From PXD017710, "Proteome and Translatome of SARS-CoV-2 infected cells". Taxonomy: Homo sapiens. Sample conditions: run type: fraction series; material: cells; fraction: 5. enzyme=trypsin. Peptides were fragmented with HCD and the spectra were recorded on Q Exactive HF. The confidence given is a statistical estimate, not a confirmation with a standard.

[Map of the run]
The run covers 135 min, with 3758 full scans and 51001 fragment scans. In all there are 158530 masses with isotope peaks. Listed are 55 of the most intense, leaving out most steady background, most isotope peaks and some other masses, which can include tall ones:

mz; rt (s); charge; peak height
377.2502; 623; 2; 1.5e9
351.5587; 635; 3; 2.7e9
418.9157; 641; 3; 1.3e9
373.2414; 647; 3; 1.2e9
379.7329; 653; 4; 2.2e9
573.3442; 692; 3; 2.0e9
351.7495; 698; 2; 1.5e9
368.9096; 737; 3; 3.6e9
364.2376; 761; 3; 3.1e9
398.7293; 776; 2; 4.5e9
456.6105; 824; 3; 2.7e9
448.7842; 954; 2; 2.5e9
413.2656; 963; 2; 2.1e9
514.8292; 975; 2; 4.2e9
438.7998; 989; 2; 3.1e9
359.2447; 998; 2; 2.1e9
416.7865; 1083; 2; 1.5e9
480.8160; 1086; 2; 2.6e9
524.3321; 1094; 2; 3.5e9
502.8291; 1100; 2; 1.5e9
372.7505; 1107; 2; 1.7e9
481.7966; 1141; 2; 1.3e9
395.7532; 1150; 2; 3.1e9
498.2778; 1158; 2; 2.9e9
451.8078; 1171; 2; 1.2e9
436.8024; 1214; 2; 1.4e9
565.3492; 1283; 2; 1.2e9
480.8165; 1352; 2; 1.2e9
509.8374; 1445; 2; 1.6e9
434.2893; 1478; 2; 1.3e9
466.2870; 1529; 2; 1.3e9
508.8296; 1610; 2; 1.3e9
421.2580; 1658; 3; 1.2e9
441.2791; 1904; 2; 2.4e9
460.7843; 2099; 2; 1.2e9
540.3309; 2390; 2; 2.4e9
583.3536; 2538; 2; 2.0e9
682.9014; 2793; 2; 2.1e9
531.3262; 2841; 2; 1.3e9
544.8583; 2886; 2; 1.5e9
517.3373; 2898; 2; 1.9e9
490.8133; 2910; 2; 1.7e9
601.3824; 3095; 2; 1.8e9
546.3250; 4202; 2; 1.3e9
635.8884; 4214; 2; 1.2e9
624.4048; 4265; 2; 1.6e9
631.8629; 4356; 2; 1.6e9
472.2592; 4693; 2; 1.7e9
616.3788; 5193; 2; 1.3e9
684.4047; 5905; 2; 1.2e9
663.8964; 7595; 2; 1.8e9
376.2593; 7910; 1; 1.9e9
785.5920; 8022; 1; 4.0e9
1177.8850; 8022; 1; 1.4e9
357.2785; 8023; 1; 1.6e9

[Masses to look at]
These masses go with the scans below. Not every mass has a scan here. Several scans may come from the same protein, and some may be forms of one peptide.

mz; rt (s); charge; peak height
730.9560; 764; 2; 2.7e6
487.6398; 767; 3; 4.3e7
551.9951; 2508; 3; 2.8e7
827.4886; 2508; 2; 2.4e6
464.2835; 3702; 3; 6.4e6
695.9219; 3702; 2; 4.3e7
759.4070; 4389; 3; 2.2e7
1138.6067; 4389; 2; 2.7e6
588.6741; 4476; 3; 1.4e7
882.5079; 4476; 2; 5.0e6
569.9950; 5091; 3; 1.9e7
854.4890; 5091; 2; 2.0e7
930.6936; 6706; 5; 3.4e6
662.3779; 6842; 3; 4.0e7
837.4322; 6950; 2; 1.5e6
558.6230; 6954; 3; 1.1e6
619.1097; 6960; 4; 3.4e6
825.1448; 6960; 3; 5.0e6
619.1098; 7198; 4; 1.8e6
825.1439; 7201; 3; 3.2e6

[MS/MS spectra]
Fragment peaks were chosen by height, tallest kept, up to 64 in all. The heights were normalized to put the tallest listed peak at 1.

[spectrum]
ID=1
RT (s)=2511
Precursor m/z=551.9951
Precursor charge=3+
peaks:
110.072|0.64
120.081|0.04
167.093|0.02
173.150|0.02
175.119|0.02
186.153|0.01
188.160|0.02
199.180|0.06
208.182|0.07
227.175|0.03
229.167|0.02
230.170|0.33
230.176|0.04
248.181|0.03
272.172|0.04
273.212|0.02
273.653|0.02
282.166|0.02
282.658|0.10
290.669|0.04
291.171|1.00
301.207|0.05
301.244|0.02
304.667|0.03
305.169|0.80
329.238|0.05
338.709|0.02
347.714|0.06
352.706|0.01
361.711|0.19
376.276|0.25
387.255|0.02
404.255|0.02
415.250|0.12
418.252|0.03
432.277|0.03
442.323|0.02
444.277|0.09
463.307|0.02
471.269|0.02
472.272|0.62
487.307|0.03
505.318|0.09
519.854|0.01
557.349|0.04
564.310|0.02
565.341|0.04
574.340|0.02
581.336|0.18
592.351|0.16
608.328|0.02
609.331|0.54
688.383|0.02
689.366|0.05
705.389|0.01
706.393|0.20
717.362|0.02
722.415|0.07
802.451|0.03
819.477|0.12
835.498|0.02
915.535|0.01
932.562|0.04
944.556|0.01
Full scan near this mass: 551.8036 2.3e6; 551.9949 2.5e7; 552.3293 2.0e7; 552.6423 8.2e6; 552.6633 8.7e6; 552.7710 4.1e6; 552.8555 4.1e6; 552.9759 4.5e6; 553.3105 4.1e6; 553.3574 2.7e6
Possible sequences:
  (+229.16)-ANGHLLLNSEK(+229.16), secure
Ion assignments: 110.072 = Imm-H | 199.180 = int LL-CO | 227.175 = int LL | 230.170 = tag ion | 273.212 = a1+ | 301.207 = b1+ | 305.169 = b4++ | 352.706 = b5-H2O++ | 361.711 = b5++ | 376.276 = y1+ | 387.255 = a2+ | 415.250 = b2+ | 418.252 = b6++ | 444.277 = a3+ | 472.272 = b3+ | 487.307 = y2-H2O+ | 505.318 = y2+ | 574.340 = y3-H2O+ | 581.336 = a4+ | 592.351 = y3+ | 609.331 = b4+ | 688.383 = y4-H2O+ | 689.366 = y4-NH3+ | 705.389 = b5-NH3+ | 706.393 = y4+ | 722.415 = b5+ | 802.451 = y5-NH3+ | 819.477 = y5+ | 835.498 = b6+ | 915.535 = y6-NH3+ | 932.562 = y6+

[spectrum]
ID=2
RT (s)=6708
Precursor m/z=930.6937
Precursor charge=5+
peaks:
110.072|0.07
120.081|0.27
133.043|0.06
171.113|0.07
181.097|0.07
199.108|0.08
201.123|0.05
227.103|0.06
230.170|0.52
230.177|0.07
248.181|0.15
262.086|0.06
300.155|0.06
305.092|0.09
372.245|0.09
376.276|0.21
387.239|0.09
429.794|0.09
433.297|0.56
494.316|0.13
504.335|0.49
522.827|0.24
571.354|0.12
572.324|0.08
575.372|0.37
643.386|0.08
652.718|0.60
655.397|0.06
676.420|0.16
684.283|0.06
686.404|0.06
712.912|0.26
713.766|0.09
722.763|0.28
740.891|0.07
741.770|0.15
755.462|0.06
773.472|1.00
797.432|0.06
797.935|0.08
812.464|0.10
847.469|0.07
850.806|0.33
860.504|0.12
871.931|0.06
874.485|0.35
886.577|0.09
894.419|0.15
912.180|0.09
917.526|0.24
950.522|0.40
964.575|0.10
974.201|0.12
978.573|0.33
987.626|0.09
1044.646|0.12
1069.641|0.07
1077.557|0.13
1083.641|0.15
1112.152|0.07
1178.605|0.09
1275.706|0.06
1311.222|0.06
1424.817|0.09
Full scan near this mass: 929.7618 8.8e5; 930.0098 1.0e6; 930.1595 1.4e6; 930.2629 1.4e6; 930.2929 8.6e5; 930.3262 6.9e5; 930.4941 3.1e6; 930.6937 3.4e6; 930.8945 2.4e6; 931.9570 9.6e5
Possible sequences:
  (+229.16)-K(+229.16)EGITGPPADSSK(+229.16)PIGPDDAIDALSSDFTC(+57.02)GSPTAAGK(+229.16) isolated at M+2, secure
Ion assignments: 120.081 = Imm-F | 133.043 = Imm-C(cam) | 171.113 = int GI | 181.097 = int PT-H2O | 199.108 = int PT | 201.123 = int LS | 230.170 = tag ion | 262.086 = int TC(+57.02) | 300.155 = int EGI | 305.092 = int C(+57.02)GS | 376.276 = y1+ | 387.239 = y6++ | 433.297 = y2+ | 494.316 = b5++ | 504.335 = y3+ | 522.827 = b6++ | 571.354 = b7++ | 575.372 = y4+ | 652.718 = b13+++ | 655.397 = b9++ | 676.420 = y5+ | 712.912 = b10++ | 722.763 = b15+++ | 741.770 = b16+++ | 755.462 = y6-H2O+ | 773.472 = y6+ | 812.464 = b18+++ | 850.806 = b19+++ | 860.504 = y7+ | 874.485 = b20+++ | 886.577 = b4+ | 912.180 = b21+++ | 917.526 = y8+ | 950.522 = b22+++ | 974.201 = b23+++ | 978.573 = b13++ | 987.626 = b5+ | 1044.646 = b6+ | 1077.557 = y9+ | 1083.641 = b15++ | 1112.152 = b16++ | 1178.605 = y10+ | 1275.706 = b19++ | 1311.222 = b20++ | 1424.817 = b10+

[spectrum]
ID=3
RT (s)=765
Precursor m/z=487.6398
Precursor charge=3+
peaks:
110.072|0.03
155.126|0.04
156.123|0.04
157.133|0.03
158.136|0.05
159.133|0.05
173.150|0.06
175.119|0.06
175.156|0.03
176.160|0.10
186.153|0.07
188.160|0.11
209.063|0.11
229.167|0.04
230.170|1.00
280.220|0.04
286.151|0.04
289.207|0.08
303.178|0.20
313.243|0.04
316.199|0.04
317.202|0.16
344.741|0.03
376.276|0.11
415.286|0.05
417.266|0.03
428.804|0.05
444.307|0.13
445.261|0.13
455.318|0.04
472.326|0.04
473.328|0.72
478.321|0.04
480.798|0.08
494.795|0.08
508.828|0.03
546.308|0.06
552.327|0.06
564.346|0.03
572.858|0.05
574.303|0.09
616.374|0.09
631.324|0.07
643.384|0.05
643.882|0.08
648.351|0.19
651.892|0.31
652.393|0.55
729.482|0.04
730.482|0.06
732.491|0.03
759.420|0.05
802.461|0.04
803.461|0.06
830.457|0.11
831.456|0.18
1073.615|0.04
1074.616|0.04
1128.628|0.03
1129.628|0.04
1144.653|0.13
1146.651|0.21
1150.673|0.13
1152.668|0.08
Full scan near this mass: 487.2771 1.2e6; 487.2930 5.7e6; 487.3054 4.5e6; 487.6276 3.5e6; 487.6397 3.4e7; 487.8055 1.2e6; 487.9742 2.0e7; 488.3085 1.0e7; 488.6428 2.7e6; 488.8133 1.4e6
Possible sequences:
  (+229.16)-SQEGK(+229.16)PK(+229.16), secure
Ion assignments: 230.170 = tag ion | 289.207 = a1+ | 317.202 = b1+ | 376.276 = y1+ | 417.266 = a2+ | 444.307 = y4++ | 445.261 = b2+ | 455.318 = y2-H2O+ | 473.328 = y2+ | 494.795 = b5++ | 508.828 = y5++ | 546.308 = a3+ | 564.346 = y6-NH3++ | 572.858 = y6++ | 574.303 = b3+ | 631.324 = b4+

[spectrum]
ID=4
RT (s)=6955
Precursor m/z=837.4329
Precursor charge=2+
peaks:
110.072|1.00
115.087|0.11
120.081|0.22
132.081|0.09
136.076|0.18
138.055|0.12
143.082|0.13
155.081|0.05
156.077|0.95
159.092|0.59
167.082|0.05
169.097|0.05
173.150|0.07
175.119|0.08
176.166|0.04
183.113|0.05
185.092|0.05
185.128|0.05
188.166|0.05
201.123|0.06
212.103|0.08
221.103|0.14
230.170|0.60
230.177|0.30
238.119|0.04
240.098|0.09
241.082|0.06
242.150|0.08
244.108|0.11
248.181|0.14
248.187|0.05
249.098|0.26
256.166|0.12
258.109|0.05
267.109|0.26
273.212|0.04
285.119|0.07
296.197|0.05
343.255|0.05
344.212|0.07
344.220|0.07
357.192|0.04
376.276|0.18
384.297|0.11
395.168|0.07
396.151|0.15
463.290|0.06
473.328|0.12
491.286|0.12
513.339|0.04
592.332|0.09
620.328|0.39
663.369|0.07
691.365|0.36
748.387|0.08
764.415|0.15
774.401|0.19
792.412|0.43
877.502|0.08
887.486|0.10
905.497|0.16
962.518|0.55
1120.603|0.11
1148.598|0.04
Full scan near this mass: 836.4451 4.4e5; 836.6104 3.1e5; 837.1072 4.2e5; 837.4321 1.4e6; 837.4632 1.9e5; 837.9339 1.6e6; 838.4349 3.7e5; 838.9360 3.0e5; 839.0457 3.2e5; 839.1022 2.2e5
Possible sequences:
  (+229.16)-NFEATLGWLQEH, secure
Ion assignments: 110.072 = Imm-H | 120.081 = Imm-F | 156.077 = y1+ | 159.092 = Imm-W | 230.170 = tag ion | 240.098 = int QE-H2O | 242.150 = int LQ | 244.108 = int GW | 258.109 = int QE | 267.109 = y2-H2O+ | 285.119 = y2+ | 344.212 = b1+ | 357.192 = int LGW | 395.168 = y3-H2O+ | 396.151 = y3-NH3+ | 463.290 = a2+ | 491.286 = b2+ | 592.332 = a3+ | 620.328 = b3+ | 663.369 = a4+ | 691.365 = b4+ | 764.415 = a5+ | 774.401 = b5-H2O+ | 792.412 = b5+ | 877.502 = a6+ | 887.486 = b6-H2O+ | 905.497 = b6+ | 962.518 = b7+ | 1120.603 = a8+ | 1148.598 = b8+

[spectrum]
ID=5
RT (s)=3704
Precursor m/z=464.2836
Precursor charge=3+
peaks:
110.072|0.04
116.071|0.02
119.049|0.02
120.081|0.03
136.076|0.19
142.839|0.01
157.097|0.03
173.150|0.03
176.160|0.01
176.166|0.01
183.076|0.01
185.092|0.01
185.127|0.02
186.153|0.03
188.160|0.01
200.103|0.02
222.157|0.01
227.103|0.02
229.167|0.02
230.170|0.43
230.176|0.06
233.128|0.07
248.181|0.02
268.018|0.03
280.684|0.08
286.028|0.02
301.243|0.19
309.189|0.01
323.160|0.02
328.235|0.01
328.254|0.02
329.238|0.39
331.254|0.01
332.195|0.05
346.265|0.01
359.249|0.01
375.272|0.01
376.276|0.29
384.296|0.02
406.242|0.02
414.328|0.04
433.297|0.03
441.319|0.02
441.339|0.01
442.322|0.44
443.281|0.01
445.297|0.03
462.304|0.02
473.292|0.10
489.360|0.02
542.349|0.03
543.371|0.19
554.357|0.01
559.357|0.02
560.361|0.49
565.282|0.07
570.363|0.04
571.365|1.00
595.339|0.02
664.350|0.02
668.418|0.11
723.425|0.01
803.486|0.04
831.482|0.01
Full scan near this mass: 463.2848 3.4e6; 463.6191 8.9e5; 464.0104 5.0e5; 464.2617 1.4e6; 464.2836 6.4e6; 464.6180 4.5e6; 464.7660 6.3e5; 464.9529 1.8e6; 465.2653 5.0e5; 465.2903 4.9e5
Possible sequences:
  (+229.16)-VLEPYPSK(+229.16), secure
Ion assignments: 136.076 = Imm-Y | 157.097 = int PS-CO | 185.092 = int PS | 227.103 = int EP | 230.170 = tag ion | 280.684 = y3++ | 301.243 = a1+ | 329.238 = b1+ | 359.249 = y1-NH3+ | 376.276 = y1+ | 414.328 = a2+ | 442.322 = b2+ | 445.297 = y2-H2O+ | 542.349 = y3-H2O+ | 543.371 = a3+ | 560.361 = y3+ | 571.365 = b3+ | 668.418 = b4+ | 723.425 = y4+ | 803.486 = a5+ | 831.482 = b5+

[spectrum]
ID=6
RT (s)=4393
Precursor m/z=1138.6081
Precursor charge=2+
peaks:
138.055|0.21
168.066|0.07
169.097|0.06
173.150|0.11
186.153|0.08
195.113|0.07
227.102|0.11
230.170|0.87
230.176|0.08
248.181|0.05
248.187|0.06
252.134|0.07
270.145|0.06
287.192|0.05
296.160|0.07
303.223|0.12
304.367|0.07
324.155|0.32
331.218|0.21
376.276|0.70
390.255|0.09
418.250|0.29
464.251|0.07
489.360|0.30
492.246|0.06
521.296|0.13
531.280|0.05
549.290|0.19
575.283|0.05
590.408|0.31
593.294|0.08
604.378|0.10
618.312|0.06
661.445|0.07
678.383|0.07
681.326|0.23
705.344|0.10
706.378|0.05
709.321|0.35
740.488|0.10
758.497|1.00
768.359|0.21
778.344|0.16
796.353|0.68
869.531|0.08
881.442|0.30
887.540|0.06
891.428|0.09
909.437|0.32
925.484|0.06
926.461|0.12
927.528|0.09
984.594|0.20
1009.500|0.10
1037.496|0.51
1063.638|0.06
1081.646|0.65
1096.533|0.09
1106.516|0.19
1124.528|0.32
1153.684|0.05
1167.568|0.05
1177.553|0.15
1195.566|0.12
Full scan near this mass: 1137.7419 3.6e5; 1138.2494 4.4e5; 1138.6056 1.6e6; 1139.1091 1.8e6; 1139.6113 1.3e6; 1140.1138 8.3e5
Possible sequences:
  (+229.16)-TSMC(+57.02)SIQSAPPEPATLK(+229.16), secure
Ion assignments: 169.097 = int AP | 195.113 = int PP | 227.102 = int PE | 230.170 = tag ion | 252.134 = int PAT-H2O | 270.145 = int PAT | 303.223 = a1+ | 324.155 = int PPE | 331.218 = b1+ | 376.276 = y1+ | 390.255 = a2+ | 418.250 = b2+ | 489.360 = y2+ | 492.246 = int PPEPA | 521.296 = a3+ | 531.280 = b3-H2O+ | 549.290 = b3+ | 590.408 = y3+ | 593.294 = int PPEPAT | 661.445 = y4+ | 681.326 = a4+ | 709.321 = b4+ | 740.488 = y5-H2O+ | 758.497 = y5+ | 768.359 = a5+ | 778.344 = b5-H2O+ | 796.353 = b5+ | 869.531 = y6-H2O+ | 881.442 = a6+ | 887.540 = y6+ | 891.428 = b6-H2O+ | 909.437 = b6+ | 984.594 = y7+ | 1009.500 = a7+ | 1037.496 = b7+ | 1063.638 = y8-H2O+ | 1081.646 = y8+ | 1096.533 = a8+ | 1106.516 = b8-H2O+ | 1124.528 = b8+ | 1167.568 = a9+ | 1177.553 = b9-H2O+ | 1195.566 = b9+

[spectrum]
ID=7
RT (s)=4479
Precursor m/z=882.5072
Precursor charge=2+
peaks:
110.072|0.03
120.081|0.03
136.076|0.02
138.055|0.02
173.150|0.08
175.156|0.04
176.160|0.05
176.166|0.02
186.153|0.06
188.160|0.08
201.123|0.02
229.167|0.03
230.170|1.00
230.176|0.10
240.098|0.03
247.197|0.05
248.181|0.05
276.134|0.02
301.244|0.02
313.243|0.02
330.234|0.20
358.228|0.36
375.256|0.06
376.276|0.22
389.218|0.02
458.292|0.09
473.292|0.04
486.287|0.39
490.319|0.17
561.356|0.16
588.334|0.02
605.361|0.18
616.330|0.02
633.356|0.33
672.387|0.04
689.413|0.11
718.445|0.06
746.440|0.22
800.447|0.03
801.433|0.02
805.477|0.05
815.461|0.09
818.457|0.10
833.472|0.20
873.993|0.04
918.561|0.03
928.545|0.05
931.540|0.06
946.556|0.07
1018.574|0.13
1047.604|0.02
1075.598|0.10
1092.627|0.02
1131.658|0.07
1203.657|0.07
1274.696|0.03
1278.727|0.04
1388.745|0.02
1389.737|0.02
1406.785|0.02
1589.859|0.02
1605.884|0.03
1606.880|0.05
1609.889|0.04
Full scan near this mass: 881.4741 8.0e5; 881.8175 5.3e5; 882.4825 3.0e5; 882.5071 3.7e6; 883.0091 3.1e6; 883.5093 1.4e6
Possible sequences:
  (+229.16)-QQFLSLEQANK(+229.16), secure
Ion assignments: 120.081 = Imm-F | 201.123 = int LS | 230.170 = tag ion | 276.134 = int QF | 330.234 = a1+ | 358.228 = b1+ | 376.276 = y1+ | 389.218 = int QFL | 458.292 = a2+ | 473.292 = y2-NH3+ | 486.287 = b2+ | 490.319 = y2+ | 561.356 = y3+ | 605.361 = a3+ | 616.330 = b3-NH3+ | 633.356 = b3+ | 672.387 = y4-NH3+ | 689.413 = y4+ | 718.445 = a4+ | 746.440 = b4+ | 800.447 = y5-H2O+ | 801.433 = y5-NH3+ | 805.477 = a5+ | 815.461 = b5-H2O+ | 818.457 = y5+ | 833.472 = b5+ | 873.993 = prec-NH3++ | 918.561 = a6+ | 928.545 = b6-H2O+ | 931.540 = y6+ | 946.556 = b6+ | 1018.574 = y7+ | 1047.604 = a7+ | 1075.598 = b7+ | 1131.658 = y8+ | 1203.657 = b8+ | 1274.696 = b9+ | 1278.727 = y9+ | 1388.745 = b10+ | 1406.785 = y10+

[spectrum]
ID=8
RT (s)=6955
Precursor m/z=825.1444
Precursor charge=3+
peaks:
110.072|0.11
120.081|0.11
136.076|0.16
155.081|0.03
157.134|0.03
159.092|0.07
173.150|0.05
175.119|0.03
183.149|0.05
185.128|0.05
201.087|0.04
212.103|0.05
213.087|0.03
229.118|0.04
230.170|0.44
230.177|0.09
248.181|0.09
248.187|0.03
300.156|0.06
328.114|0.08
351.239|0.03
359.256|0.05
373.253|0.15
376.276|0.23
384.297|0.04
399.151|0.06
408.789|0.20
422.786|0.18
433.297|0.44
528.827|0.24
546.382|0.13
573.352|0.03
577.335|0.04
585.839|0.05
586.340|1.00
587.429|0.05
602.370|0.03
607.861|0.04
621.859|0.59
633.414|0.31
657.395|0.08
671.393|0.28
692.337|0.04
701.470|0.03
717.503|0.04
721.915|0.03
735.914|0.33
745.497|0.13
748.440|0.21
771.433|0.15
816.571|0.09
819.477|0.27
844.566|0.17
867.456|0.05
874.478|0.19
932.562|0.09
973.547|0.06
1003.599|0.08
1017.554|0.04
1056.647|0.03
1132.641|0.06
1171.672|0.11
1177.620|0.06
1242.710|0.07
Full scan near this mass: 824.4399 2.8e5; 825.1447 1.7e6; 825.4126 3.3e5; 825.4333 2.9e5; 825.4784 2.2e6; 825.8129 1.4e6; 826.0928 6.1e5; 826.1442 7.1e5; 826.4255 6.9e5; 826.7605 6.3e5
Possible sequences:
  (+229.16)-K(+229.16)GTVPDDAVEALADSLGK(+229.16), secure
Ion assignments: 157.134 = int AL-CO | 185.128 = int AL | 201.087 = int EA | 213.087 = int PD | 229.118 = int VE | 230.170 = tag ion | 300.156 = int AVE | 328.114 = int PDD | 373.253 = b3++ | 376.276 = y1+ | 399.151 = int PDDA | 422.786 = b4++ | 433.297 = y2+ | 528.827 = b6++ | 546.382 = y3+ | 577.335 = b7-H2O++ | 586.340 = b7++ | 587.429 = b1+ | 621.859 = b8++ | 633.414 = y4+ | 671.393 = b9++ | 717.503 = a3+ | 735.914 = b10++ | 745.497 = b3+ | 748.440 = y5+ | 771.433 = b11++ | 816.571 = a4+ | 819.477 = y6+ | 844.566 = b4+ | 932.562 = y7+ | 1003.599 = y8+ | 1056.647 = b6+ | 1132.641 = y9+ | 1171.672 = b7+ | 1242.710 = b8+

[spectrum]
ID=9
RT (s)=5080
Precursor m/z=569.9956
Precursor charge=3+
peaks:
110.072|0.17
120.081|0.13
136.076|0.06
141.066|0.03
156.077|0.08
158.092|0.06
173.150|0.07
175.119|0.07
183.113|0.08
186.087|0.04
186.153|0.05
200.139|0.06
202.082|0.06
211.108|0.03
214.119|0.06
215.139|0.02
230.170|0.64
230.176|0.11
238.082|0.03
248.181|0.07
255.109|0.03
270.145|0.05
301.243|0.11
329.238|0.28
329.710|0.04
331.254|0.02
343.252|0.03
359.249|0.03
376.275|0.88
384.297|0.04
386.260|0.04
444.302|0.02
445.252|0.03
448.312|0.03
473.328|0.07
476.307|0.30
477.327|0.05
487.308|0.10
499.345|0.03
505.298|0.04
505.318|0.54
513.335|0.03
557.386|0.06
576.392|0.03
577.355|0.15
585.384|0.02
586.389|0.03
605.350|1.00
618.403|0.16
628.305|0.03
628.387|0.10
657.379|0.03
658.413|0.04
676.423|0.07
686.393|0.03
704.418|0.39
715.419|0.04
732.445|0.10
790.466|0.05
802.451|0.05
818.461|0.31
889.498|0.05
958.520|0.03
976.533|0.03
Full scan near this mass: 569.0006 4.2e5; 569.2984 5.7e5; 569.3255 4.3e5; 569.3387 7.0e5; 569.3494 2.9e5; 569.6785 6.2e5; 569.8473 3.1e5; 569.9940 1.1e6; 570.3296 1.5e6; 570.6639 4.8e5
Possible sequences:
  (+229.16)-VFEVNASNLEK(+229.16), secure
Ion assignments: 120.081 = Imm-F | 158.092 = int NA-CO | 186.087 = int NA | 202.082 = int SN | 214.119 = int VN | 230.170 = tag ion | 301.243 = a1+ | 329.238 = b1+ | 359.249 = y1-NH3+ | 376.275 = y1+ | 448.312 = a2+ | 476.307 = b2+ | 487.308 = y2-H2O+ | 505.318 = y2+ | 577.355 = a3+ | 605.350 = b3+ | 618.403 = y3+ | 676.423 = a4+ | 704.418 = b4+ | 715.419 = y4-NH3+ | 732.445 = y4+ | 790.466 = a5+ | 802.451 = y5-NH3+ | 818.461 = b5+ | 889.498 = b6+ | 958.520 = b7-H2O+ | 976.533 = b7+

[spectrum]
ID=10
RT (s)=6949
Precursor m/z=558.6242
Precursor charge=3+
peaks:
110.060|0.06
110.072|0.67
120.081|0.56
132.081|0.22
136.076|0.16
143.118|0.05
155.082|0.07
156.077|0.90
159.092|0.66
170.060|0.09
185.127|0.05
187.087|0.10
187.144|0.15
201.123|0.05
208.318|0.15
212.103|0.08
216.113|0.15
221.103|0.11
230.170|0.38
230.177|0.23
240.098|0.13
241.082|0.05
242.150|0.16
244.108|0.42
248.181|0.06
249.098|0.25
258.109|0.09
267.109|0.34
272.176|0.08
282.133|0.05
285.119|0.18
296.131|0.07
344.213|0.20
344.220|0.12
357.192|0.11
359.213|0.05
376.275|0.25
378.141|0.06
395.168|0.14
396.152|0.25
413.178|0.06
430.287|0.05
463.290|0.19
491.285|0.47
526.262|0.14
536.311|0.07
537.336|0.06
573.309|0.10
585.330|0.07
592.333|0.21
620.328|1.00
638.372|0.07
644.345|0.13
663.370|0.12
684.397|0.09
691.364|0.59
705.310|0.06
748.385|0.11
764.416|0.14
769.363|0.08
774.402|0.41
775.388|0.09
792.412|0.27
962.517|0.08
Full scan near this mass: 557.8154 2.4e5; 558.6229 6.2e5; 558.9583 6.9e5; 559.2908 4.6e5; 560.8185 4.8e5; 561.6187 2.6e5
Same neutral mass as scan 4, at another charge and at about the same time. Shared peaks include that scan's b1+, b2+, b3+, b4+, b5+, b7+, y1+ and y2+.
Possible sequences:
  (+229.16)-NFEATLGWLQEH, secure
Ion assignments: 110.072 = Imm-H | 120.081 = Imm-F | 156.077 = y1+ | 159.092 = Imm-W | 216.113 = int GW-CO | 230.170 = tag ion | 240.098 = int QE-H2O | 242.150 = int LQ | 244.108 = int GW | 258.109 = int QE | 267.109 = y2-H2O+ | 285.119 = y2+ | 344.213 = b1+ | 357.192 = int LGW | 395.168 = y3-H2O+ | 396.152 = y3-NH3+ | 413.178 = y3+ | 463.290 = a2+ | 491.285 = b2+ | 526.262 = y4+ | 592.333 = a3+ | 620.328 = b3+ | 663.370 = a4+ | 691.364 = b4+ | 764.416 = a5+ | 769.363 = y6+ | 774.402 = b5-H2O+ | 775.388 = b5-NH3+ | 792.412 = b5+ | 962.517 = b7+

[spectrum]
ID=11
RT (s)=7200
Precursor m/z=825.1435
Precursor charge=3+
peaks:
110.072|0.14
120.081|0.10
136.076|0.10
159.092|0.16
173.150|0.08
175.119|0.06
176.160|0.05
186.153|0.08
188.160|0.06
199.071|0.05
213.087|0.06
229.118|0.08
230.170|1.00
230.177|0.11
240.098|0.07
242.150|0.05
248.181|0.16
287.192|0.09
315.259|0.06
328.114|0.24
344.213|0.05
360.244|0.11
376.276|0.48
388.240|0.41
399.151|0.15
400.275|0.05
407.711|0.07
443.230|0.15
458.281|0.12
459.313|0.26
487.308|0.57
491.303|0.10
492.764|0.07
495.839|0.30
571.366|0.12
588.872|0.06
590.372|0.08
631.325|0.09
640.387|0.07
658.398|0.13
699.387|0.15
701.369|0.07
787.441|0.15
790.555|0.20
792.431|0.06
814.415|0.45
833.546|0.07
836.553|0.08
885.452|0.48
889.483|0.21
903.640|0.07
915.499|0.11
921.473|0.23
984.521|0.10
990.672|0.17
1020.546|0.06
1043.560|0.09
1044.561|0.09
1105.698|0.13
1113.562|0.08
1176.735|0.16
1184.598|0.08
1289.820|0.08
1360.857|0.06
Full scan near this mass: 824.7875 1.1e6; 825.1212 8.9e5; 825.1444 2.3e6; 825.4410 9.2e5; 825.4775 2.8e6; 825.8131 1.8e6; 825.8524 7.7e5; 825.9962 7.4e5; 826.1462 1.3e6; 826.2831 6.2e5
Possible sequences:
  (+229.16)-GTVPDDAVEALADSLGK(+229.16)K(+229.16), secure
Ion assignments: 213.087 = int PD | 229.118 = int VE | 230.170 = tag ion | 287.192 = b1+ | 328.114 = int PDD | 360.244 = a2+ | 376.276 = y1+ | 388.240 = b2+ | 399.151 = int PDDA | 459.313 = a3+ | 487.308 = b3+ | 495.839 = y5++ | 588.872 = y7++ | 699.387 = b5+ | 790.555 = y3+ | 814.415 = b6+ | 885.452 = b7+ | 903.640 = y4+ | 984.521 = b8+ | 990.672 = y5+ | 1105.698 = y6+ | 1113.562 = b9+ | 1176.735 = y7+ | 1184.598 = b10+ | 1289.820 = y8+ | 1360.857 = y9+

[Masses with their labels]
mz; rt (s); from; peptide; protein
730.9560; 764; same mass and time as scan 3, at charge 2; (+229.16)-SQEGK(+229.16)PK(+229.16); CAST
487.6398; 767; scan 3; (+229.16)-SQEGK(+229.16)PK(+229.16); CAST
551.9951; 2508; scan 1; (+229.16)-ANGHLLLNSEK(+229.16); LARS1
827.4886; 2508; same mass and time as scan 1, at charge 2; (+229.16)-ANGHLLLNSEK(+229.16); LARS1
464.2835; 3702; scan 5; (+229.16)-VLEPYPSK(+229.16); LARS1
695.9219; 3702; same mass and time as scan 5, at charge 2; (+229.16)-VLEPYPSK(+229.16); LARS1
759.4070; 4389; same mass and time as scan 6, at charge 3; (+229.16)-TSMC(+57.02)SIQSAPPEPATLK(+229.16); CAST
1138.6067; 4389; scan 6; (+229.16)-TSMC(+57.02)SIQSAPPEPATLK(+229.16); CAST
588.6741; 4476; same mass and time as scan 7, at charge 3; (+229.16)-QQFLSLEQANK(+229.16); MISP
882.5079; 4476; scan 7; (+229.16)-QQFLSLEQANK(+229.16); MISP
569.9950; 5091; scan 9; (+229.16)-VFEVNASNLEK(+229.16); LARS1
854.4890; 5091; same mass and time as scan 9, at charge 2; (+229.16)-VFEVNASNLEK(+229.16); LARS1
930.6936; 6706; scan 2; (+229.16)-K(+229.16)EGITGPPADSSK(+229.16)PIGPDDAIDALSSDFTC(+57.02)GSPTAAGK(+229.16) isolated at M+2; CAST
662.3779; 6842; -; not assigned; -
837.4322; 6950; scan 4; (+229.16)-NFEATLGWLQEH; LARS1
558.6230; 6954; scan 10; (+229.16)-NFEATLGWLQEH; LARS1
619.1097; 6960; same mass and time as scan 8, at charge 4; (+229.16)-K(+229.16)GTVPDDAVEALADSLGK(+229.16); CAST
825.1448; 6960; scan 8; (+229.16)-K(+229.16)GTVPDDAVEALADSLGK(+229.16); CAST
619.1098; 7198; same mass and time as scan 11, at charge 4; (+229.16)-GTVPDDAVEALADSLGK(+229.16)K(+229.16); CAST
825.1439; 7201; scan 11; (+229.16)-GTVPDDAVEALADSLGK(+229.16)K(+229.16); CAST

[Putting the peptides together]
- Scans 1, 4, 5, 9 and 10: 4 peptides of Leucine--tRNA ligase, cytoplasmic (LARS1, Q9P2J5). These scans cover residues 29-39, 271-278, 560-571 and 706-716 of its 1176 residues.
- Scans 2, 3, 6, 8 and 11: 5 peptides of Calpastatin (CAST, P20810). These scans cover residues 52-58, 212-249 and 410-444 of its 708 residues.